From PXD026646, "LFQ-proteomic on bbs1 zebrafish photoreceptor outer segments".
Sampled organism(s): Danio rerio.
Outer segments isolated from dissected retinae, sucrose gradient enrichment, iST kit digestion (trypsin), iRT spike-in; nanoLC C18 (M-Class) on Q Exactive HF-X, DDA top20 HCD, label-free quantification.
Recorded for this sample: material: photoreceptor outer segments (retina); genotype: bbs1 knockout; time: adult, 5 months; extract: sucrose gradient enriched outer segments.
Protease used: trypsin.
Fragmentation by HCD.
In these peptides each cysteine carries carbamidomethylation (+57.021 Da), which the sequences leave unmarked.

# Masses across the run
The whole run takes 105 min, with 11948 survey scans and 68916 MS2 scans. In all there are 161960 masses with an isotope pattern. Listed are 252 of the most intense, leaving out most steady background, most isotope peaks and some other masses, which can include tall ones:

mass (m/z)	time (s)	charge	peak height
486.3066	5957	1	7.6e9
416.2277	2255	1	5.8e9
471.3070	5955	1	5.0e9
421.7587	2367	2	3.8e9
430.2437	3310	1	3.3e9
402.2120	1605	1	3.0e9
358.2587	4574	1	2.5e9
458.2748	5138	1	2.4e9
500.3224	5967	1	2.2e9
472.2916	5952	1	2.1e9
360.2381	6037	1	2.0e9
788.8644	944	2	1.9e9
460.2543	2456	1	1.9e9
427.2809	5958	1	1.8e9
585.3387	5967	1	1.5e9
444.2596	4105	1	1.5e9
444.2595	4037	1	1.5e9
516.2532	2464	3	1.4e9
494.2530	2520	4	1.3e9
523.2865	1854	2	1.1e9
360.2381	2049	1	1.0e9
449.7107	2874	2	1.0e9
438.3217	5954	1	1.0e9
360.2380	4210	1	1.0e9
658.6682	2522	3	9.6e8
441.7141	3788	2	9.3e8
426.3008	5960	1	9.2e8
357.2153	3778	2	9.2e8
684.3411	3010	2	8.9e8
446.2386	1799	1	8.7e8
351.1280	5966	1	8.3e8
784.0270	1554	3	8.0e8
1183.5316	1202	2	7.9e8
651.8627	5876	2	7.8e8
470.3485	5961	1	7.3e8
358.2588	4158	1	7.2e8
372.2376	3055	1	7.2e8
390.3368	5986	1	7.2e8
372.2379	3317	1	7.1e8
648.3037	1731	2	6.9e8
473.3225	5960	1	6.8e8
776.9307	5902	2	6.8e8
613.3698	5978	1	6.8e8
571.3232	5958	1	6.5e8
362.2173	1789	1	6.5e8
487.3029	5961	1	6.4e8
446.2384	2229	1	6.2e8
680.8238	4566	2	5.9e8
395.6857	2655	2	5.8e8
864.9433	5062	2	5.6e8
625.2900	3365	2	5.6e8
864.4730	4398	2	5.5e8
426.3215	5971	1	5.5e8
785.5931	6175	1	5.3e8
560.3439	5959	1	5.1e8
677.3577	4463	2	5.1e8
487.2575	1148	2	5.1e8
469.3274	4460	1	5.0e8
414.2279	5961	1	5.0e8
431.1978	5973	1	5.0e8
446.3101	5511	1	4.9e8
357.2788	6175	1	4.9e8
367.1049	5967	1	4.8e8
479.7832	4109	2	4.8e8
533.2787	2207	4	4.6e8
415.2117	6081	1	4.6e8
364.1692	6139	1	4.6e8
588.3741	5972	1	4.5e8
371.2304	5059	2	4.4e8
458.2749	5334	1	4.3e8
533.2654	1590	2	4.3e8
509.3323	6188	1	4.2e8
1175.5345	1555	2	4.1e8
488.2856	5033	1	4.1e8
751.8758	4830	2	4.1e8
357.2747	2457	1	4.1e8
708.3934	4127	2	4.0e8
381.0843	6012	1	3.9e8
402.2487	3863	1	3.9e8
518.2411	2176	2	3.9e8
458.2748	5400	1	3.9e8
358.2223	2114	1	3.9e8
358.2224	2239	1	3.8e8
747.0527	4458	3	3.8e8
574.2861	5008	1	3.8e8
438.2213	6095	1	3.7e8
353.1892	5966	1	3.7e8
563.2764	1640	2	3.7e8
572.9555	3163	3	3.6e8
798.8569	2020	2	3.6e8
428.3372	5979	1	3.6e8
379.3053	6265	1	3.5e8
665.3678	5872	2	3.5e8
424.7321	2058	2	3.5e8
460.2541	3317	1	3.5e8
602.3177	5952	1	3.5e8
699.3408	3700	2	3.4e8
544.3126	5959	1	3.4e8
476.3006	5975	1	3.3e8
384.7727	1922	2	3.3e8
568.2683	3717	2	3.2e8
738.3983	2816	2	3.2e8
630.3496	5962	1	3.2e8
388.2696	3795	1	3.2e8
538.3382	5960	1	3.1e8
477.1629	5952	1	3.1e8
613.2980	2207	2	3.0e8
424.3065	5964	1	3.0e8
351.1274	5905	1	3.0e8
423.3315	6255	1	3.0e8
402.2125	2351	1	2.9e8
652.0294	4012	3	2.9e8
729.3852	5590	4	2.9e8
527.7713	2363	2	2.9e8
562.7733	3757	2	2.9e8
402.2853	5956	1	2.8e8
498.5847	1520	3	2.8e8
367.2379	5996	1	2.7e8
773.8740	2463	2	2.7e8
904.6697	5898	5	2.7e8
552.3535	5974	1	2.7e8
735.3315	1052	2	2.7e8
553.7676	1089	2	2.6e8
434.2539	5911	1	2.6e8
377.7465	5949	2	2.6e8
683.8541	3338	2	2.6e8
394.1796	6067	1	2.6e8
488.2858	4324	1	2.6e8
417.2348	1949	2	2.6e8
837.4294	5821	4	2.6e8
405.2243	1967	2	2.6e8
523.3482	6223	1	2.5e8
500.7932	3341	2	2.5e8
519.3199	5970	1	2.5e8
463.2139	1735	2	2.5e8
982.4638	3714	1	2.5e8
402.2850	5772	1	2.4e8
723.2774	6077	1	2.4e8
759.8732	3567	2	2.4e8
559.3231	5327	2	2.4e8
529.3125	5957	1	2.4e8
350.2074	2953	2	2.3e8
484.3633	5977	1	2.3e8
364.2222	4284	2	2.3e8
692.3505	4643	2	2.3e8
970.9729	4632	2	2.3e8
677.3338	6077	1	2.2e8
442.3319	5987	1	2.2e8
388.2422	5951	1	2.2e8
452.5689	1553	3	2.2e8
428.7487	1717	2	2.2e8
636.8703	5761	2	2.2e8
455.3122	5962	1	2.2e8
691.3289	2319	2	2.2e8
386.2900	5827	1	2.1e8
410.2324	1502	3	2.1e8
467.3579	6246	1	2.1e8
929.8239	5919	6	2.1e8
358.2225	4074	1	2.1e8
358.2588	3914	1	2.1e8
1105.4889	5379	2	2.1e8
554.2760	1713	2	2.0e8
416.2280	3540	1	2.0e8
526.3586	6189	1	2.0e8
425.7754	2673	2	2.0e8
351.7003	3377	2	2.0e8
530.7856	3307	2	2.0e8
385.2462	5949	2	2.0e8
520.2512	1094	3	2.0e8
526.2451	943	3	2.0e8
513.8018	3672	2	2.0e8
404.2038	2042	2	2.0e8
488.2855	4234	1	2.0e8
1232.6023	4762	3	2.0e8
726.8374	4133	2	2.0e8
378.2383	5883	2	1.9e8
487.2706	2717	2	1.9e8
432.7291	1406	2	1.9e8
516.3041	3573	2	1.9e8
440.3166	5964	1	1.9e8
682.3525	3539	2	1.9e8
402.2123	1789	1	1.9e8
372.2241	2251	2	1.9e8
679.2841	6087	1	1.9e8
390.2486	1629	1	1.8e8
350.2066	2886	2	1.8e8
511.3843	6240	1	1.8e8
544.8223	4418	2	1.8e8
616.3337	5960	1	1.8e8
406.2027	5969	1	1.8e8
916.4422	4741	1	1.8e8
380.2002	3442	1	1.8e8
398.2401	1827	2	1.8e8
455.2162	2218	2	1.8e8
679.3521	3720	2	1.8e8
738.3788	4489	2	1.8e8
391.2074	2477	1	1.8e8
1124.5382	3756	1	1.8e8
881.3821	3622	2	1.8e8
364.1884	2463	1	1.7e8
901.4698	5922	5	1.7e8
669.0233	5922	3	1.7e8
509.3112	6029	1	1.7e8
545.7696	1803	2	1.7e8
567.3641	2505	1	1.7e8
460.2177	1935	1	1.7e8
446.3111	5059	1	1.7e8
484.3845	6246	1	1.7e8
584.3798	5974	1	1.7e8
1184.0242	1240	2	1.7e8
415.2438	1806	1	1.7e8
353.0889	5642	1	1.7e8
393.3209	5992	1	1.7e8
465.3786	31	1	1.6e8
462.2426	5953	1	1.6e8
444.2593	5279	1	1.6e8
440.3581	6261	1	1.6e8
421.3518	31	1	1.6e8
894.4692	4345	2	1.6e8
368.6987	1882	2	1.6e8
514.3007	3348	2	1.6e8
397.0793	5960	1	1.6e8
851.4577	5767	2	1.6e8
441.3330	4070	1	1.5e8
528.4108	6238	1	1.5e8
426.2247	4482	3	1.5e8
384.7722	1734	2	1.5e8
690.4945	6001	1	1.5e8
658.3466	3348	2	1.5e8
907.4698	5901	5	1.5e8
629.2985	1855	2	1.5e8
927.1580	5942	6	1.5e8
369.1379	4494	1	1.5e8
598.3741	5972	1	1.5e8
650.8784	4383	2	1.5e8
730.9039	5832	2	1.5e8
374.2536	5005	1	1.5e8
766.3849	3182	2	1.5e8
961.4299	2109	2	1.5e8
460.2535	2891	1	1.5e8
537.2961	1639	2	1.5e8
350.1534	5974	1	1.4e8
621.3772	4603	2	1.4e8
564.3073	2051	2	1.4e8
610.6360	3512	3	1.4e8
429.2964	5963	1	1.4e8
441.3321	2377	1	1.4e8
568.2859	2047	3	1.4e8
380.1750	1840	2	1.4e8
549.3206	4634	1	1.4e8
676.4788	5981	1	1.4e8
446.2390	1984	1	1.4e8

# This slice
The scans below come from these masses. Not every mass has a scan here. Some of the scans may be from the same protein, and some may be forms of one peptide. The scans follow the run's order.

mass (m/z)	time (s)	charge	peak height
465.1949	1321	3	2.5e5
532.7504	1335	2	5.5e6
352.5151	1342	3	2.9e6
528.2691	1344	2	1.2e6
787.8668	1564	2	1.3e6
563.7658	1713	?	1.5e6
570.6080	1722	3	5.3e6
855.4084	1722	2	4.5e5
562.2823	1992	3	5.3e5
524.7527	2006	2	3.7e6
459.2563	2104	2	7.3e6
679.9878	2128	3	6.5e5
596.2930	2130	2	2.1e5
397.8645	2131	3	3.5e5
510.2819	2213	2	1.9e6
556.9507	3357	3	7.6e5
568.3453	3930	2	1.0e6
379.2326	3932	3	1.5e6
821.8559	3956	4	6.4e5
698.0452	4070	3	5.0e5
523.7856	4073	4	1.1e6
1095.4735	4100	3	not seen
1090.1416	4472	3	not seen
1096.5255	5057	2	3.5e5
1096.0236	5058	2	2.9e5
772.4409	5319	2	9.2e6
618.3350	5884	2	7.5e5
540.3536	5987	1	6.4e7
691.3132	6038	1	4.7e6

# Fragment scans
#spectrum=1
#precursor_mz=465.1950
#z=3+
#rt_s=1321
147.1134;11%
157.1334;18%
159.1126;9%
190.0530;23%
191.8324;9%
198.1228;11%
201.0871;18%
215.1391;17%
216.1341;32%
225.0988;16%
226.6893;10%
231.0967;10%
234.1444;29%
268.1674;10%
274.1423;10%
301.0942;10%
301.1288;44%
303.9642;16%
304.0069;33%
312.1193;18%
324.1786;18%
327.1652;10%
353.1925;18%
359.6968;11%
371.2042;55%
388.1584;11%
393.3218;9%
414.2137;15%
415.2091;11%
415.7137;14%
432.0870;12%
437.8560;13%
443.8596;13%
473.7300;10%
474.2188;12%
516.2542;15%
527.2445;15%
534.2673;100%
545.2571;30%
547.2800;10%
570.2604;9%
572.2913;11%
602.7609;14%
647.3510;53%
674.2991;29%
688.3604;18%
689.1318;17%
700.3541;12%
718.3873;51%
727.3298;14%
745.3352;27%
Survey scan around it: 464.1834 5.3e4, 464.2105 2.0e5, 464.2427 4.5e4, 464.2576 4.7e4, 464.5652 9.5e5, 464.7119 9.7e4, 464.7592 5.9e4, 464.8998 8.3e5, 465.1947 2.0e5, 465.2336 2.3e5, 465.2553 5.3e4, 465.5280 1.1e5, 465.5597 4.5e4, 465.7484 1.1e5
Peptide call: [+42.0106]-M[+15.9949]EEHFDERDK [90%]
From: Serine/threonine-protein kinase DCLK1a isoform X1 (dclk1a, A0AC58GK97)
Explained peaks: 147.1134 = y1; 547.2800 = y4; 274.1423 = y4^2+; 473.7300 = y7^2+; 602.7609 = y9^2+; 190.0530 = b1; 443.8596 = p-CH4SO^3+

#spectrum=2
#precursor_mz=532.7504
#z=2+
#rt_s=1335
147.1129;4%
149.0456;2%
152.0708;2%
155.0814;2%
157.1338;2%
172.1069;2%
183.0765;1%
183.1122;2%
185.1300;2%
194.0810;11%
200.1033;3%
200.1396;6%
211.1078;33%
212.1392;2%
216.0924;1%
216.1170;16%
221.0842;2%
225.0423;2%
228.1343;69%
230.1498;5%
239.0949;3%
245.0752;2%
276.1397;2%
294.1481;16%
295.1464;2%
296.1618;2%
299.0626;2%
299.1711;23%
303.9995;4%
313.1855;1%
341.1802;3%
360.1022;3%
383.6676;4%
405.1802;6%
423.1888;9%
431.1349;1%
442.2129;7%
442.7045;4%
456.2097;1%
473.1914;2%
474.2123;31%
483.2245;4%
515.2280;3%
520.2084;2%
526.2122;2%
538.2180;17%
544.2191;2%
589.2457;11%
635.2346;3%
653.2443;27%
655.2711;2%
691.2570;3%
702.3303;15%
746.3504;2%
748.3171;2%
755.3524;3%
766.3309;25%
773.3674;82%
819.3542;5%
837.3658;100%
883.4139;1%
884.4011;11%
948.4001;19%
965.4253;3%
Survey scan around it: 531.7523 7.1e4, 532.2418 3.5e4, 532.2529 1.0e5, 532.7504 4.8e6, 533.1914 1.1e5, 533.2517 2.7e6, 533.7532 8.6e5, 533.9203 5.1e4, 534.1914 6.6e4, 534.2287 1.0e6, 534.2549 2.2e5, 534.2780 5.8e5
Peptide call: VQALDDEM[+15.9949]K [99%]
From: Sodium/potassium-transporting ATPase subunit alpha-1b isoform X1 (atp1a1b, A0AC58GEZ4)
Explained peaks: 147.1129 = y1; 294.1481 = y2; 423.1888 = y3; 538.2180 = y4; 653.2443 = y5; 766.3309 = y6; 383.6676 = y6^2+; 837.3658 = y7; 965.4253 = y8; 228.1343 = b2; 299.1711 = b3; 230.1498 = y2-CH4SO; 276.1397 = y2-H2O; 405.1802 = y3-H2O; 520.2084 = y4-H2O; 589.2457 = y5-CH4SO; 635.2346 = y5-H2O; 702.3303 = y6-CH4SO; 748.3171 = y6-H2O; 773.3674 = y7-CH4SO; 819.3542 = y7-H2O; 948.4001 = y8-NH3; 474.2123 = y8-H2O^2+; 211.1078 = b2-NH3; 200.1396 = a2; 157.1338 = int AL-CO; 172.1069 = int QA-CO; 185.1300 = int AL; 200.1033 = int QA; 245.0752 = int DE; 313.1855 = int QAL; 360.1022 = int DDE; 473.1914 = int LDDE

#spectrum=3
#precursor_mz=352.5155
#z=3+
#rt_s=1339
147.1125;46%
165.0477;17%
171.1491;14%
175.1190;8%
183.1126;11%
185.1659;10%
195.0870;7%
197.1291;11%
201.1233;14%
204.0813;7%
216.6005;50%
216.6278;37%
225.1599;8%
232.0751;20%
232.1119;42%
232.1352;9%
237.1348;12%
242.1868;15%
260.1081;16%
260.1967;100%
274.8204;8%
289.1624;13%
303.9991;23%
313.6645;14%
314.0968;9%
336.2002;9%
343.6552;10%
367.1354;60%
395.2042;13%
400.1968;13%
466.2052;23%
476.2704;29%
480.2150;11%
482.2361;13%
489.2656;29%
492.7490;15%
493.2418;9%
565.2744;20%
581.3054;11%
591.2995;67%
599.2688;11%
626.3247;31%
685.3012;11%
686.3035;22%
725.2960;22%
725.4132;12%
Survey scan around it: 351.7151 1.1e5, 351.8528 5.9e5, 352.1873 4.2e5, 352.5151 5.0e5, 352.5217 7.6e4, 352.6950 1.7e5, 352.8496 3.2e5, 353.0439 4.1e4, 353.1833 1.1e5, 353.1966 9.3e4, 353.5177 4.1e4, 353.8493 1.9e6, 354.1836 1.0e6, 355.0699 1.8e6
Peptide call: ACVVHGGDLK [99%]
From: Sodium/potassium-transporting ATPase subunit alpha-1b isoform X1 (atp1a1b, A0AC58GEZ4)
Explained peaks: 147.1125 = y1; 260.1967 = y2; 216.6278 = y4^2+; 489.2656 = y5; 626.3247 = y6; 313.6645 = y6^2+; 492.7490 = y9^2+; 232.0751 = b2; 242.1868 = y2-H2O; 204.0813 = a2; 336.2002 = int VVH; 367.1354 = int HGGD

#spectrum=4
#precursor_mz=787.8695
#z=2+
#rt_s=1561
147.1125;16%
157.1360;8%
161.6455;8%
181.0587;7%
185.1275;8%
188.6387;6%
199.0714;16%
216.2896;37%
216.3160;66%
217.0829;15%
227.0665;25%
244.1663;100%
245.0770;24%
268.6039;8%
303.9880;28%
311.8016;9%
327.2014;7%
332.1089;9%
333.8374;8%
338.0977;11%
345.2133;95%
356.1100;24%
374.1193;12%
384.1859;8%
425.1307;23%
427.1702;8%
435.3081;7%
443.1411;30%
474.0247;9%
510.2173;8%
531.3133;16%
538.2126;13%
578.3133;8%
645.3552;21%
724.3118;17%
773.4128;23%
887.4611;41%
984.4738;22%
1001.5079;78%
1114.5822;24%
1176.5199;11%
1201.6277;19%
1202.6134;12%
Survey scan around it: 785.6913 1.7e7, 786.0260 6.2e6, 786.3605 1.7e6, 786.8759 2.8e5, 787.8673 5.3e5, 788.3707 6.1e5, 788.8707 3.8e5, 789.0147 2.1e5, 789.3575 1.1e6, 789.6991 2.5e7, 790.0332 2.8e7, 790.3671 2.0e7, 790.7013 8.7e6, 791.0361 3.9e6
Peptide call: EDESLNNQNSVTPK [99%]
From: Chondroitin sulfate proteoglycan 5b isoform X1 (cspg5b, A0AC58HYG8)
Explained peaks: 147.1125 = y1; 244.1663 = y2; 345.2133 = y3; 531.3133 = y5; 645.3552 = y6; 773.4128 = y7; 887.4611 = y8; 1001.5079 = y9; 1114.5822 = y10; 1201.6277 = y11; 245.0770 = b2; 374.1193 = b3; 327.2014 = y3-H2O; 984.4738 = y9-NH3; 227.0665 = b2-H2O; 356.1100 = b3-H2O; 443.1411 = b4-H2O; 217.0829 = a2; 332.1089 = int DES

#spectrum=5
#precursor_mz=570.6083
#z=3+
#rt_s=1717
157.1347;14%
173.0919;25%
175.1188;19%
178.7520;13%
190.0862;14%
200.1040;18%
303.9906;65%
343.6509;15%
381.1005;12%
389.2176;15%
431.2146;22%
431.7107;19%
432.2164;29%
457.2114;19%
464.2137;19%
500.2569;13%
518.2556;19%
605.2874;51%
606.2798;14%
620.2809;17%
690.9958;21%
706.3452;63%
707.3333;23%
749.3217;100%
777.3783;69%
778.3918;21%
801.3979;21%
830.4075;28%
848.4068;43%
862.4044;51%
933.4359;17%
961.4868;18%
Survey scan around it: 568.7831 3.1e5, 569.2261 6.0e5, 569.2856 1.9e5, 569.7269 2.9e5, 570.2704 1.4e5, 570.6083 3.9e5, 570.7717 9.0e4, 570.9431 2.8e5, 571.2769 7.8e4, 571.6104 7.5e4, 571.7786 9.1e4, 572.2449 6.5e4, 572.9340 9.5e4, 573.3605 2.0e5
Peptide call: GRDQYELAATSEQGGK [99%]
From: Sodium/potassium-transporting ATPase subunit alpha-1b isoform X1 (atp1a1b, A0AC58GEZ4)
Explained peaks: 389.2176 = y4; 518.2556 = y5; 605.2874 = y6; 706.3452 = y7; 777.3783 = y8; 848.4068 = y9; 961.4868 = y10; 457.2114 = b4; 620.2809 = b5; 749.3217 = b6; 862.4044 = b7; 431.7107 = b7^2+; 933.4359 = b8; 830.4075 = y9-H2O; 173.0919 = int AT

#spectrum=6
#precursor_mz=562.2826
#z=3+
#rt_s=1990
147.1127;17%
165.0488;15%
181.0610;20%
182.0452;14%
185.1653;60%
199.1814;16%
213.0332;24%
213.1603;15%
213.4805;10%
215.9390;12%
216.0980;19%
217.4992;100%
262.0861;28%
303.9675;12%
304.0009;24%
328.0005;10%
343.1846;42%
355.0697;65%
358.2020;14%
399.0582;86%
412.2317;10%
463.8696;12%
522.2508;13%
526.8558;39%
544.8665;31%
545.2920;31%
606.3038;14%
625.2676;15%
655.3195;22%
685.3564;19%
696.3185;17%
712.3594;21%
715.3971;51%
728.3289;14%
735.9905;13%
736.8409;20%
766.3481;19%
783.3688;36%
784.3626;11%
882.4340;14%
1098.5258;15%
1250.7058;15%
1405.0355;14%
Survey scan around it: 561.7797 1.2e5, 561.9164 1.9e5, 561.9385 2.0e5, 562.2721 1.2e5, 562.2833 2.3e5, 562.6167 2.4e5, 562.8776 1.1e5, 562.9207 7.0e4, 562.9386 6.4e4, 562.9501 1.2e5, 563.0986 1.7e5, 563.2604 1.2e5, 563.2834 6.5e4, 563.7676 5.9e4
Peptide call: LVNM[+15.9949]LDTVQENQHK [99%]
From: Caveolae-associated protein 2b (cavin2b, F1R665)
Explained peaks: 147.1127 = y1; 412.2317 = y3; 655.3195 = y5; 783.3688 = y6; 882.4340 = y7; 1098.5258 = y9; 606.3038 = y10^2+; 736.8409 = y12^2+; 213.1603 = b2; 766.3481 = y6-NH3; 728.3289 = y12-NH3^2+; 185.1653 = a2

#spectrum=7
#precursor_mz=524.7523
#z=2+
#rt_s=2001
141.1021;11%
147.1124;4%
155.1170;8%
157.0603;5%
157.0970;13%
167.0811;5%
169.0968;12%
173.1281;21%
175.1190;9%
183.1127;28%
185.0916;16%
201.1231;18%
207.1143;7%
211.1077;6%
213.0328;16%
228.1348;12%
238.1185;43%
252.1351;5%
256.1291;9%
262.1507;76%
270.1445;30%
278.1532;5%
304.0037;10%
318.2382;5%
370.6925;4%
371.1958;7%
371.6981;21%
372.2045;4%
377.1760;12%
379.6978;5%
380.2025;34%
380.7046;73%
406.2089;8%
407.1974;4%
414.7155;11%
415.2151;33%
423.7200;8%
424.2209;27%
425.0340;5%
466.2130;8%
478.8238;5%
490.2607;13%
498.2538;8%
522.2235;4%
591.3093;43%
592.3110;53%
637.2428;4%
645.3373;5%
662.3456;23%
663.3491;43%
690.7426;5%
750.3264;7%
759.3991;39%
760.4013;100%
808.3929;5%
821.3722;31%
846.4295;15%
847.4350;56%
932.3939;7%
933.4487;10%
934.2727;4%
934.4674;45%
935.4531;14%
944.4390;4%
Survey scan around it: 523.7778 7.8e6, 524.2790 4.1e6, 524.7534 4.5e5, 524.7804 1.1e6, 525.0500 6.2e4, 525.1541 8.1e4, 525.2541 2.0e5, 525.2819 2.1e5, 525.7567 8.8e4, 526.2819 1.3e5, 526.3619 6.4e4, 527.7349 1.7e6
Relative to scan 2, the neutral mass is about 16.00 Da lighter. Shared peaks include scan 2's b2 and y1. Shifted by that mass: that scan's y2 to 278.1532, y3 to 407.1974, y4 to 522.2235, y5 to 637.2428, y6 to 750.3264.
Peptide call: VQALDDEMK [90%]
From: Sodium/potassium-transporting ATPase subunit alpha-1b isoform X1 (atp1a1b, A0AC58GEZ4)
Explained peaks: 147.1124 = y1; 278.1532 = y2; 407.1974 = y3; 522.2235 = y4; 637.2428 = y5; 750.3264 = y6; 821.3722 = y7; 228.1348 = b2; 932.3939 = y8-NH3; 466.2130 = y8-H2O^2+; 211.1077 = b2-NH3

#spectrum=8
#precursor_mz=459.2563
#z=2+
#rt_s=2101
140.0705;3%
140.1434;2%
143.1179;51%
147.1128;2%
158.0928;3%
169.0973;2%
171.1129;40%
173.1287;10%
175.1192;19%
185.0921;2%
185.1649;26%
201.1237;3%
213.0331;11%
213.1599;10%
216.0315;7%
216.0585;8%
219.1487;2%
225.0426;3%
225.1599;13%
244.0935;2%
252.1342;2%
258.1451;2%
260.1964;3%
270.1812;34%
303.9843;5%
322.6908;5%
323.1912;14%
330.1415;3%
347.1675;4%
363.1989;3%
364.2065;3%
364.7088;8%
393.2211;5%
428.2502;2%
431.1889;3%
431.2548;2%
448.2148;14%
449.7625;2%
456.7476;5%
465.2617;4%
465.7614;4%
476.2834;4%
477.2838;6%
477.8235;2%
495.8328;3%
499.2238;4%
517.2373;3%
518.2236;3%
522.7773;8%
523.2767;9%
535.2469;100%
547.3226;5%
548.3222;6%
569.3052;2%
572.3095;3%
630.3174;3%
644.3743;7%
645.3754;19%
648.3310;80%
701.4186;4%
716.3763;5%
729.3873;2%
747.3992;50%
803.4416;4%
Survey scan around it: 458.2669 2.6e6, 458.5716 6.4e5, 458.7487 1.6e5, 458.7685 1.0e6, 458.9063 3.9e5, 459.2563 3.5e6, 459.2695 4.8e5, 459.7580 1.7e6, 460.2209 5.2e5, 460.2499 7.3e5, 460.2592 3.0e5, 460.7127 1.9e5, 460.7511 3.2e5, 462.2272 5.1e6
Peptide call: GIVISTGDR [99%]
From: Sodium/potassium-transporting ATPase subunit alpha-1b isoform X1 (atp1a1b, A0AC58GEZ4)
Explained peaks: 175.1192 = y1; 347.1675 = y3; 448.2148 = y4; 535.2469 = y5; 648.3310 = y6; 747.3992 = y7; 171.1129 = b2; 270.1812 = b3; 158.0928 = y1-NH3; 330.1415 = y3-NH3; 431.1889 = y4-NH3; 517.2373 = y5-H2O; 518.2236 = y5-NH3; 630.3174 = y6-H2O; 729.3873 = y7-H2O; 143.1179 = a2; 173.1287 = int IS-CO; 185.1649 = int IV-CO; 201.1237 = int IS; 213.1599 = int IV
Likely interfering peptide: LGTPALTSR, charge 2, m/z 458.27; its peaks: 363.1989 = y3; 476.2834 = y4; 547.3226 = y5; 644.3743 = y6

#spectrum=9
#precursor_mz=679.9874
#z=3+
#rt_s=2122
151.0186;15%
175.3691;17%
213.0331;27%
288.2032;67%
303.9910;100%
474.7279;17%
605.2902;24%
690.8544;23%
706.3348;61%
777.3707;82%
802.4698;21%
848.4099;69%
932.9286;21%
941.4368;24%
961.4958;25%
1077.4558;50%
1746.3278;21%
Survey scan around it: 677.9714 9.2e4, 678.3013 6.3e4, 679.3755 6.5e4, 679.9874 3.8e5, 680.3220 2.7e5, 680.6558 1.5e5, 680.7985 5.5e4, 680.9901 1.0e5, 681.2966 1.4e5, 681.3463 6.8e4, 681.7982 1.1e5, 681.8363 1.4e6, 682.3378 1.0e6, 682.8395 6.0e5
Against scan 5, this peptide measures about 328.14 Da heavier. The peaks in common include that scan's y6, y7, y8, y9 and y10. Shifted by that mass: scan 5's b6 to 1077.4558 (b10 here).
Peptide call: GVGDGRDQYELAATSEQGGK [90%]
From: Sodium/potassium-transporting ATPase subunit alpha-1b isoform X1 (atp1a1b, A0AC58GEZ4)
Explained peaks: 605.2902 = y6; 706.3348 = y7; 777.3707 = y8; 848.4099 = y9; 961.4958 = y10; 941.4368 = y18^2+; 1077.4558 = b10; 932.9286 = y18-NH3^2+

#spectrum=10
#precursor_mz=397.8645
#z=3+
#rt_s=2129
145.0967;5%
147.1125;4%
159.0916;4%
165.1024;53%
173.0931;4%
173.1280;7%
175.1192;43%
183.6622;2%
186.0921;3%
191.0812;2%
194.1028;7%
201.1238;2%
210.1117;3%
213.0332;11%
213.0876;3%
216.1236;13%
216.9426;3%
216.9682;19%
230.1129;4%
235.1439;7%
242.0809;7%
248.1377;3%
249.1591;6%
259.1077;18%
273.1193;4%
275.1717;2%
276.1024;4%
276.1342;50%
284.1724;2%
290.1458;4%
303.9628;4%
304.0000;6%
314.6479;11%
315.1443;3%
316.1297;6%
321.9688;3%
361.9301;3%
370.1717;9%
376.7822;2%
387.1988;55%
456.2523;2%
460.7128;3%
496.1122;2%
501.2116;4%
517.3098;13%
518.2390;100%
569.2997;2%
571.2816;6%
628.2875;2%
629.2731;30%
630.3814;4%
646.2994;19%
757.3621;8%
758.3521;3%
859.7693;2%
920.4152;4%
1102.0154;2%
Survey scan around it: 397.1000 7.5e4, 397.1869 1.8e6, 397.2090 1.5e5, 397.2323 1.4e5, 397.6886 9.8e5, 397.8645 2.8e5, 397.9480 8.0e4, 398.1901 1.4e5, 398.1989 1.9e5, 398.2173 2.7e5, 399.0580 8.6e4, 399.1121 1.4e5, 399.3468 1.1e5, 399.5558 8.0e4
Peptide call: ATVYWDATHK [90%]
From: Phospholipase B-like (plbd1a, B3DJ80)
Explained peaks: 147.1125 = y1; 284.1724 = y2; 456.2523 = y4; 571.2816 = y5; 757.3621 = y6; 920.4152 = y7; 460.7128 = y7^2+; 173.0931 = b2; 145.0967 = a2; 159.0916 = immonium W

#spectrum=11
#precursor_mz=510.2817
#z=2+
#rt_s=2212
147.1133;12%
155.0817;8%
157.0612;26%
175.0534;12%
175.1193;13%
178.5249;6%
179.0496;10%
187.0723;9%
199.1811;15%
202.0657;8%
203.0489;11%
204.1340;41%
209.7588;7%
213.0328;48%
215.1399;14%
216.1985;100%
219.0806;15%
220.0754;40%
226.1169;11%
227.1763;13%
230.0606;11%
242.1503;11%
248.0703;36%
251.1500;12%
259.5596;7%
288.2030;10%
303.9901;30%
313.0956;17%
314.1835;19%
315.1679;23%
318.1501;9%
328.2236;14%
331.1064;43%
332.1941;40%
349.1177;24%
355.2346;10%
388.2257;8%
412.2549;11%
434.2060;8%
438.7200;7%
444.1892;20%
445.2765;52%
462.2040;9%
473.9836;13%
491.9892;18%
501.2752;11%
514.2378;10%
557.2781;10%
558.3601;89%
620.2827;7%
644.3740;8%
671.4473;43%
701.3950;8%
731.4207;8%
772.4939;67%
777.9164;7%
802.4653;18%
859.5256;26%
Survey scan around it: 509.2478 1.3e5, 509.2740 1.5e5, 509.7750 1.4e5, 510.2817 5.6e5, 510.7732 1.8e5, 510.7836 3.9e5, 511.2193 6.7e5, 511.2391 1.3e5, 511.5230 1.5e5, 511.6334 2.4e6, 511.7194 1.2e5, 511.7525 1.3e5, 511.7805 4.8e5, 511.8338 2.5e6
Peptide call: CSTILIQGK [99%]
From: Sodium/potassium-transporting ATPase subunit alpha-1b isoform X1 (atp1a1b, A0AC58GEZ4)
Explained peaks: 147.1133 = y1; 204.1340 = y2; 332.1941 = y3; 445.2765 = y4; 558.3601 = y5; 671.4473 = y6; 772.4939 = y7; 859.5256 = y8; 248.0703 = b2; 349.1177 = b3; 462.2040 = b4; 314.1835 = y3-H2O; 315.1679 = y3-NH3; 230.0606 = b2-H2O; 331.1064 = b3-H2O; 444.1892 = b4-H2O; 557.2781 = b5-H2O; 220.0754 = a2; 434.2060 = a4; 501.2752 = p-H2O^2+; 199.1811 = int IL-CO; 215.1399 = int TI; 227.1763 = int IL; 242.1503 = int IQ; 328.2236 = int TIL; 355.2346 = int LIQ; 412.2549 = int LIQG

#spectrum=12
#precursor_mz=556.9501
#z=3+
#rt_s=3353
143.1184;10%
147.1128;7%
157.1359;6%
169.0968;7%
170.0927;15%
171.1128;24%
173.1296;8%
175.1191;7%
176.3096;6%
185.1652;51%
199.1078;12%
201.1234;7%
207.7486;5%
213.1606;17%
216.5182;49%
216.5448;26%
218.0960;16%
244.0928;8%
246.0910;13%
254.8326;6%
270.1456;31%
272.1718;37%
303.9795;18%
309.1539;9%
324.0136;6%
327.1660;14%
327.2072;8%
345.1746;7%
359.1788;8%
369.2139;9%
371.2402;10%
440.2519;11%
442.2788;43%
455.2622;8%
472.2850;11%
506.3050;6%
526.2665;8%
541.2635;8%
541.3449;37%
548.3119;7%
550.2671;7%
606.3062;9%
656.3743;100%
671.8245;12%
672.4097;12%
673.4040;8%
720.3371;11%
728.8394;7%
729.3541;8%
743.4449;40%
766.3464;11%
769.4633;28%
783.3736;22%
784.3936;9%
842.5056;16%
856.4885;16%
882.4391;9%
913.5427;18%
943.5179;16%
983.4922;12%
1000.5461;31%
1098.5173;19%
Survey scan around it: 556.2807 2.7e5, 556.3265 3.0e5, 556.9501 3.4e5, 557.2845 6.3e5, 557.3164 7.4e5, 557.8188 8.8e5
Compared with scan 6, the neutral mass is about 16.00 Da lighter. Shared peaks include scan 6's b2, y1, y6, y7, y9 and y10^2+. Shifted by that mass, divided by the ion's charge: scan 6's y12^2+ to 728.8394.
Peptide call: LVNMLDTVQENQHK [99%]
From: Caveolae-associated protein 2b (cavin2b, F1R665)
Explained peaks: 147.1128 = y1; 526.2665 = y4; 783.3736 = y6; 882.4391 = y7; 983.4922 = y8; 1098.5173 = y9; 606.3062 = y10^2+; 671.8245 = y11^2+; 728.8394 = y12^2+; 213.1606 = b2; 327.2072 = b3; 766.3464 = y6-NH3; 720.3371 = y12-NH3^2+; 185.1652 = a2
Likely interfering peptide: LGSSIDVAVPR, charge 2, m/z 557.32; its peaks: 171.1128 = b2; 175.1191 = y1; 272.1718 = y2; 345.1746 = b4; 371.2402 = y3; 442.2788 = y4; 541.3449 = y5; 656.3743 = y6; 856.4885 = y8; 943.5179 = y9; 1000.5461 = y10

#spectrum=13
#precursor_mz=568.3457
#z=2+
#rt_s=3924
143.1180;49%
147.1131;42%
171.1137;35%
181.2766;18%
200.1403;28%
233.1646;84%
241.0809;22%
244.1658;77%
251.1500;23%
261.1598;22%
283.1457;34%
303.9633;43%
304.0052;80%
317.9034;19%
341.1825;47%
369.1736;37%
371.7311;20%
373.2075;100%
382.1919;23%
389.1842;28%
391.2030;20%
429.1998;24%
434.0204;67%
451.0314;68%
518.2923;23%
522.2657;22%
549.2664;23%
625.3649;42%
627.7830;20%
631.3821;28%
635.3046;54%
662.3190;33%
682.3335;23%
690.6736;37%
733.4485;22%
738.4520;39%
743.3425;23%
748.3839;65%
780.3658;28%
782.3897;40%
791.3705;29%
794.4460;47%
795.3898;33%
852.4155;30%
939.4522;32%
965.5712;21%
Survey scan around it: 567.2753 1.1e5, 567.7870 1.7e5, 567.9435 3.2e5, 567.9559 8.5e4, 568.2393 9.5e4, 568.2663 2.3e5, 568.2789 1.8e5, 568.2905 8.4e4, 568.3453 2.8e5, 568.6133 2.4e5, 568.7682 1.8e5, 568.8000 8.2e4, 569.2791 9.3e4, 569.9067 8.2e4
Peptide call: AVNILVELHK [90%]
From: Direct IAP-binding protein with low pI (diablob, A7E270)
Explained peaks: 147.1131 = y1; 625.3649 = y5; 738.4520 = y6; 965.5712 = y8; 171.1137 = b2; 143.1180 = a2

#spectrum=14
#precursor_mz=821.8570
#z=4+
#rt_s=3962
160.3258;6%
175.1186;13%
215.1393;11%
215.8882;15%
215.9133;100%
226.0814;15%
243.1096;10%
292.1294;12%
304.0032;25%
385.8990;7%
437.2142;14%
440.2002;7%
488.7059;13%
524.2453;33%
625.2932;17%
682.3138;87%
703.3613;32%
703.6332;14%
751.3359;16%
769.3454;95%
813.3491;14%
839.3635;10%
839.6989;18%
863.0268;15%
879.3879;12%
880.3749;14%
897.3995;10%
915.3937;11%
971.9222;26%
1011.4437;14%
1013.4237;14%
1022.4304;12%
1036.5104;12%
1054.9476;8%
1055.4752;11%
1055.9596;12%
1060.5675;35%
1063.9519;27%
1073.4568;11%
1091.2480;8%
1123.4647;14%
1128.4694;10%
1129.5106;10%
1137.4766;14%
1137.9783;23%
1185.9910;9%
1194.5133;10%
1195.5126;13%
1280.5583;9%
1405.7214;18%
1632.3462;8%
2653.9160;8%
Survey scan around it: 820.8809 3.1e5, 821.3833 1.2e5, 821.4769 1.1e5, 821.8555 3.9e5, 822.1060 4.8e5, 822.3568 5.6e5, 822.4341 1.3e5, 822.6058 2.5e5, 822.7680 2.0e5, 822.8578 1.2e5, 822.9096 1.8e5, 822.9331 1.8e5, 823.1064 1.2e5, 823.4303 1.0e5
Peptide call: MTVAHM[+15.9949]WFDNQIHEADTTENQSGTSFDR [60%]; M[+15.9949]TVAHMWFDNQIHEADTTENQSGTSFDR [30%]
The doubt is over which residue is modified.
From: Sodium/potassium-transporting ATPase subunit alpha-1b isoform X1 (atp1a1b, A0AC58GEZ4)
Explained peaks (top candidate): 175.1186 = y1; 437.2142 = y3; 524.2453 = y4; 625.2932 = y5; 682.3138 = y6; 769.3454 = y7; 897.3995 = y8; 1011.4437 = y9; 971.9222 = b16^2+; 1022.4304 = b17^2+; 1137.4766 = b19^2+; 1194.5133 = b20^2+; 839.3635 = b21^3+; 751.3359 = y7-H2O; 879.3879 = y8-H2O; 880.3749 = y8-NH3; 440.2002 = y8-H2O^2+; 1123.4647 = y10-NH3; 1013.4237 = b17-H2O^2+; 1063.9519 = b18-H2O^2+; 1128.4694 = b19-H2O^2+; 1185.9910 = b20-NH3^2+; 243.1096 = int NQ; 839.6989 = b21^3+ M+1; 1137.9783 = b19^2+ M+1

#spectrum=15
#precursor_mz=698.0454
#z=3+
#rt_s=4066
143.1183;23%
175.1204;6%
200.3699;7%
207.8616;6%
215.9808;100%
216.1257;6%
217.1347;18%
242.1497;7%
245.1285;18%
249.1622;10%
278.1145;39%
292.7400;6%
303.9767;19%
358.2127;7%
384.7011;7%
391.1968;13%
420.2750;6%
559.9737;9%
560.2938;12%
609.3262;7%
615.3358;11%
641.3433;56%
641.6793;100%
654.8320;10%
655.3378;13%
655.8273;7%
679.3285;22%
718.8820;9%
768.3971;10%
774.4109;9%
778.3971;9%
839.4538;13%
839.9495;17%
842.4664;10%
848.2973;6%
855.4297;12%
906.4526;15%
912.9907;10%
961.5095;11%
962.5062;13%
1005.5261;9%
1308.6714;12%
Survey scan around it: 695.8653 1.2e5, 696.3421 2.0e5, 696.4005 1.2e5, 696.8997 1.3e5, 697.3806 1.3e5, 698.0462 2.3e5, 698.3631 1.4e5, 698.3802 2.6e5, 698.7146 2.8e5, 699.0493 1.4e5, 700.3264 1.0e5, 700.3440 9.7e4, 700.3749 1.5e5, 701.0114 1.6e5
Peptide call: AVPFLQKPENLSHEDLVR [90%]
From: Direct IAP-binding protein with low pI (diablob, A7E270)
Explained peaks: 175.1204 = y1; 768.3971 = y6; 384.7011 = y6^2+; 855.4297 = y7; 1308.6714 = y11; 654.8320 = y11^2+; 718.8820 = y12^2+; 839.4538 = y14^2+; 912.9907 = y15^2+; 961.5095 = y16^2+; 641.3433 = y16^3+; 143.1183 = a2; 641.6793 = y16^3+ M+1; 655.3378 = y11^2+ M+1; 839.9495 = y14^2+ M+1

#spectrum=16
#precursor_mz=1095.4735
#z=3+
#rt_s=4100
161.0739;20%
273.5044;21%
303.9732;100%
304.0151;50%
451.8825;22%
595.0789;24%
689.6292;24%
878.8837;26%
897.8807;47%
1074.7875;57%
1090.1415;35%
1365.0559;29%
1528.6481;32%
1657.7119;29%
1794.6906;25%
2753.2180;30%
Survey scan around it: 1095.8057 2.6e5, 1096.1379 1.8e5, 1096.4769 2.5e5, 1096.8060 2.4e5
Peptide call: MTVAHM[+15.9949]WFDNQIHEADTTENQSGTSFDR [30%]; M[+15.9949]TVAHMWFDNQIHEADTTENQSGTSFDR [25%]
The doubt is over which residue is modified.
From: Sodium/potassium-transporting ATPase subunit alpha-1b isoform X1 (atp1a1b, A0AC58GEZ4), if the peptide is right
Explained peaks (top candidate): 1528.6481 = y14; 1657.7119 = y15; 897.8807 = y16^2+; 878.8837 = b14^2+

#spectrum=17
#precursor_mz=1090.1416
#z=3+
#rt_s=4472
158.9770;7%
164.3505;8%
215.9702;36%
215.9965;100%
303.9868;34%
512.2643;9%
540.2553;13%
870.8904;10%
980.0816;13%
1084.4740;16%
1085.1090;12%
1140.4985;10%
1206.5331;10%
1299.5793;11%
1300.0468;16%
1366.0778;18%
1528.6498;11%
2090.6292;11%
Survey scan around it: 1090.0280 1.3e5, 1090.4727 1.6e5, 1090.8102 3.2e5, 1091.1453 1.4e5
Peptide call: MTVAHMWFDNQIHEADTTENQSGTSFDR [60%]
From: Sodium/potassium-transporting ATPase subunit alpha-1b isoform X1 (atp1a1b, A0AC58GEZ4), if the peptide is right
Explained peaks: 1140.4985 = y10; 1528.6498 = y14; 1206.5331 = y21^2+; 1299.5793 = y22^2+; 540.2553 = b5; 870.8904 = b14^2+; 512.2643 = a5; 1084.4740 = p-NH3^3+

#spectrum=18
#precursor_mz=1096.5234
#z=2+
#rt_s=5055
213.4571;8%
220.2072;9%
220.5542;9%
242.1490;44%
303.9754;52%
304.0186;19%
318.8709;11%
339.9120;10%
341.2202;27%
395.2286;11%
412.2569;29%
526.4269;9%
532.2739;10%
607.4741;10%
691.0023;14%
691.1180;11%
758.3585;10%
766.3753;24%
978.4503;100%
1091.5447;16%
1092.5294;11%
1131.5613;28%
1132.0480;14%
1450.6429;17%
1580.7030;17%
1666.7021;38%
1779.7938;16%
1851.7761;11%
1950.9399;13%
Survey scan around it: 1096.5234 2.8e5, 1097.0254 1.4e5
Peptide call: LQVALSEDEDIPDAYLRED at M+1 [99%]
From: Direct IAP-binding protein with low pI (diablob, A7E270)
Explained peaks: 532.2739 = y4; 766.3753 = y6; 978.4503 = y8; 1091.5447 = y9; 1450.6429 = y12; 1666.7021 = y14; 1779.7938 = y15; 242.1490 = b2; 341.2202 = b3; 412.2569 = b4; 395.2286 = b4-NH3

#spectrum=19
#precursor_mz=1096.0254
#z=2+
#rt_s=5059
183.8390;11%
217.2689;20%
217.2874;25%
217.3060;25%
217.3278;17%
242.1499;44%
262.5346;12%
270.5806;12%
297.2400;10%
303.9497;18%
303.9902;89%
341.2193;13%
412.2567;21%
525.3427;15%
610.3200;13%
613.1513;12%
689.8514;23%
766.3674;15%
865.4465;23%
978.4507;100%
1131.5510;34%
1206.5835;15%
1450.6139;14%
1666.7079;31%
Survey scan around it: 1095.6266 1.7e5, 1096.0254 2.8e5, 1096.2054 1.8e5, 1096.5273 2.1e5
Peptide call: LQVALSEDEDIPDAYLRED [90%]
From: Direct IAP-binding protein with low pI (diablob, A7E270)
Explained peaks: 766.3674 = y6; 978.4507 = y8; 1206.5835 = y10; 1450.6139 = y12; 1666.7079 = y14; 242.1499 = b2; 341.2193 = b3; 412.2567 = b4; 525.3427 = b5

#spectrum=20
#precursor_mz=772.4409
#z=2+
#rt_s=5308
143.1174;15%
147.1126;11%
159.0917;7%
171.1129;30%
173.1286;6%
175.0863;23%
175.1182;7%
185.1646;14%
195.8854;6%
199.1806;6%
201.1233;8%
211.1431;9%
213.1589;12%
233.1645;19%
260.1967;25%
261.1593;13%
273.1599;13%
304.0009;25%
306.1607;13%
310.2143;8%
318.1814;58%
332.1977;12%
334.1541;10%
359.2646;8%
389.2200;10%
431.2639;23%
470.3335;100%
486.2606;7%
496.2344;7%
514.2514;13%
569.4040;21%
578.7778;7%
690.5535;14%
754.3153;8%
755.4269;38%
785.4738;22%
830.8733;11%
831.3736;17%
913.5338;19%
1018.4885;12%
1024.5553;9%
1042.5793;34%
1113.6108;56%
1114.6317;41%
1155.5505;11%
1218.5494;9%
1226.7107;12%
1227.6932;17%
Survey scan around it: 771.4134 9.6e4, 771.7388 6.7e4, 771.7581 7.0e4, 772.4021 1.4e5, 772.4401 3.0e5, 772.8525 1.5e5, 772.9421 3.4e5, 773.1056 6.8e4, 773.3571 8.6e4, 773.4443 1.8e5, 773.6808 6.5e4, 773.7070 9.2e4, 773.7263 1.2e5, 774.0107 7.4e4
Peptide call: AVFLAEQTDVPILK [99%]
From: Sodium/potassium-transporting ATPase subunit alpha-1b isoform X1 (atp1a1b, A0AC58GEZ4)
Explained peaks: 147.1126 = y1; 260.1967 = y2; 470.3335 = y4; 569.4040 = y5; 785.4738 = y7; 913.5338 = y8; 1042.5793 = y9; 1113.6108 = y10; 1226.7107 = y11; 171.1129 = b2; 318.1814 = b3; 431.2639 = b4; 1024.5553 = y9-H2O; 143.1174 = a2; 211.1431 = int PI; 233.1645 = int FL-CO; 261.1593 = int FL; 310.2143 = int VPI; 332.1977 = int FLA

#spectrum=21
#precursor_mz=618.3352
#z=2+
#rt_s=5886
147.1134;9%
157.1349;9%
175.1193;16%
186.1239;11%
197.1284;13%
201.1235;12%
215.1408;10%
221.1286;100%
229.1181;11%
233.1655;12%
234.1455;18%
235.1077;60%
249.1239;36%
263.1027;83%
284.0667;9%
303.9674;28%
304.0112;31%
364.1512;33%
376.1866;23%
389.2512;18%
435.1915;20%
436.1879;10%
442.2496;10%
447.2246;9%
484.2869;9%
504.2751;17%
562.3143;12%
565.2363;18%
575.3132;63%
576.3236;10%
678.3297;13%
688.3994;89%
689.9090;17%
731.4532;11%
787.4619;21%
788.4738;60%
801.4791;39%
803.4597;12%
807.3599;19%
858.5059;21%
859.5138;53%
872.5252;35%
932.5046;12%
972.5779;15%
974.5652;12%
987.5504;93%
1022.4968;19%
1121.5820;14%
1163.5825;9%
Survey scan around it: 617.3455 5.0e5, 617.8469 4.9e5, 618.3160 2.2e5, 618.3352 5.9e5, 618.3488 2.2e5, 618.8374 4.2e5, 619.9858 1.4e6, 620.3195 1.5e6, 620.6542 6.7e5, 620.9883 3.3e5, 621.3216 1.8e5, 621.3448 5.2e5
Peptide call: TFDALLADLTR [99%]
From: Serine/threonine-protein kinase DCLK1a isoform X1 (dclk1a, A0AC58GK97)
Explained peaks: 175.1193 = y1; 389.2512 = y3; 504.2751 = y4; 575.3132 = y5; 688.3994 = y6; 801.4791 = y7; 872.5252 = y8; 987.5504 = y9; 249.1239 = b2; 364.1512 = b3; 435.1915 = b4; 221.1286 = a2; 197.1284 = int LT-H2O; 201.1235 = int DL-CO; 215.1408 = int LT; 229.1181 = int DL; 235.1077 = int FD-CO; 263.1027 = int FD; 447.2246 = int FDAL

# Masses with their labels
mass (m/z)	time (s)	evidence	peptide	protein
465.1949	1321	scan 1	[+42.0106]-M[+15.9949]EEHFDERDK	dclk1a
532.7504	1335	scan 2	VQALDDEM[+15.9949]K	atp1a1b
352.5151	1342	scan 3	ACVVHGGDLK	atp1a1b
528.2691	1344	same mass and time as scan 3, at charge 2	ACVVHGGDLK	atp1a1b
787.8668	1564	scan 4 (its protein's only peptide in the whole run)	EDESLNNQNSVTPK	cspg5b (rests on one peptide)
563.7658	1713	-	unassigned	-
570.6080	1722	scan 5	GRDQYELAATSEQGGK	atp1a1b
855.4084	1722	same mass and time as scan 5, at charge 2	GRDQYELAATSEQGGK	atp1a1b
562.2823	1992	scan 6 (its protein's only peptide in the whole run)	LVNM[+15.9949]LDTVQENQHK	cavin2b (rests on one peptide)
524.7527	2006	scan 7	VQALDDEMK	atp1a1b
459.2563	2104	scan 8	GIVISTGDR	atp1a1b
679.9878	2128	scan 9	GVGDGRDQYELAATSEQGGK	atp1a1b
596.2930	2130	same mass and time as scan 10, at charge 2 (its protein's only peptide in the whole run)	ATVYWDATHK	plbd1a (rests on one peptide)
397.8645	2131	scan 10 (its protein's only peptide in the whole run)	ATVYWDATHK	plbd1a (rests on one peptide)
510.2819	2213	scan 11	CSTILIQGK	atp1a1b
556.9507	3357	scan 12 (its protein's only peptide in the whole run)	LVNMLDTVQENQHK	cavin2b (rests on one peptide)
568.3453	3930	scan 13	AVNILVELHK	diablob
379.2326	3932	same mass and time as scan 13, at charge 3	AVNILVELHK	diablob
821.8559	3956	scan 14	MTVAHM[+15.9949]WFDNQIHEADTTENQSGTSFDR (site uncertain)	atp1a1b
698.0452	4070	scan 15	AVPFLQKPENLSHEDLVR	diablob
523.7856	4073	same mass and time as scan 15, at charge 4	AVPFLQKPENLSHEDLVR	diablob
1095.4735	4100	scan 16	MTVAHM[+15.9949]WFDNQIHEADTTENQSGTSFDR (only a guess)	atp1a1b, if the peptide is right
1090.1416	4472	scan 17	MTVAHMWFDNQIHEADTTENQSGTSFDR (uncertain)	atp1a1b, if the peptide is right
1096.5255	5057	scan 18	LQVALSEDEDIPDAYLRED at M+1	diablob
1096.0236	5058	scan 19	LQVALSEDEDIPDAYLRED	diablob
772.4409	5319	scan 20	AVFLAEQTDVPILK	atp1a1b
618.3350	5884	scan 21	TFDALLADLTR	dclk1a
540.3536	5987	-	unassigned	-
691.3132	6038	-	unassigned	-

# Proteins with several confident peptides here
- Scans 1 and 21: 2 peptides of Serine/threonine-protein kinase DCLK1a isoform X1 (dclk1a, A0AC58GK97). These scans cover residues 1-10 and 77-87 of its 770 residues.
- Scans 2, 3, 5, 7, 8, 9, 11, 14 and 20: 8 peptides of Sodium/potassium-transporting ATPase subunit alpha-1b isoform X1 (atp1a1b, A0AC58GEZ4). These scans cover residues 2-21, 257-265, 387-414, 432-445, 520-537 and 664-673 of its 1025 residues. Scans 16 and 17 may belong here too.
- Scans 13, 15, 18 and 19: 3 peptides of Direct IAP-binding protein with low pI (diablob, A7E270). These scans cover residues 60-77, 108-117 and 221-239 of its 239 residues.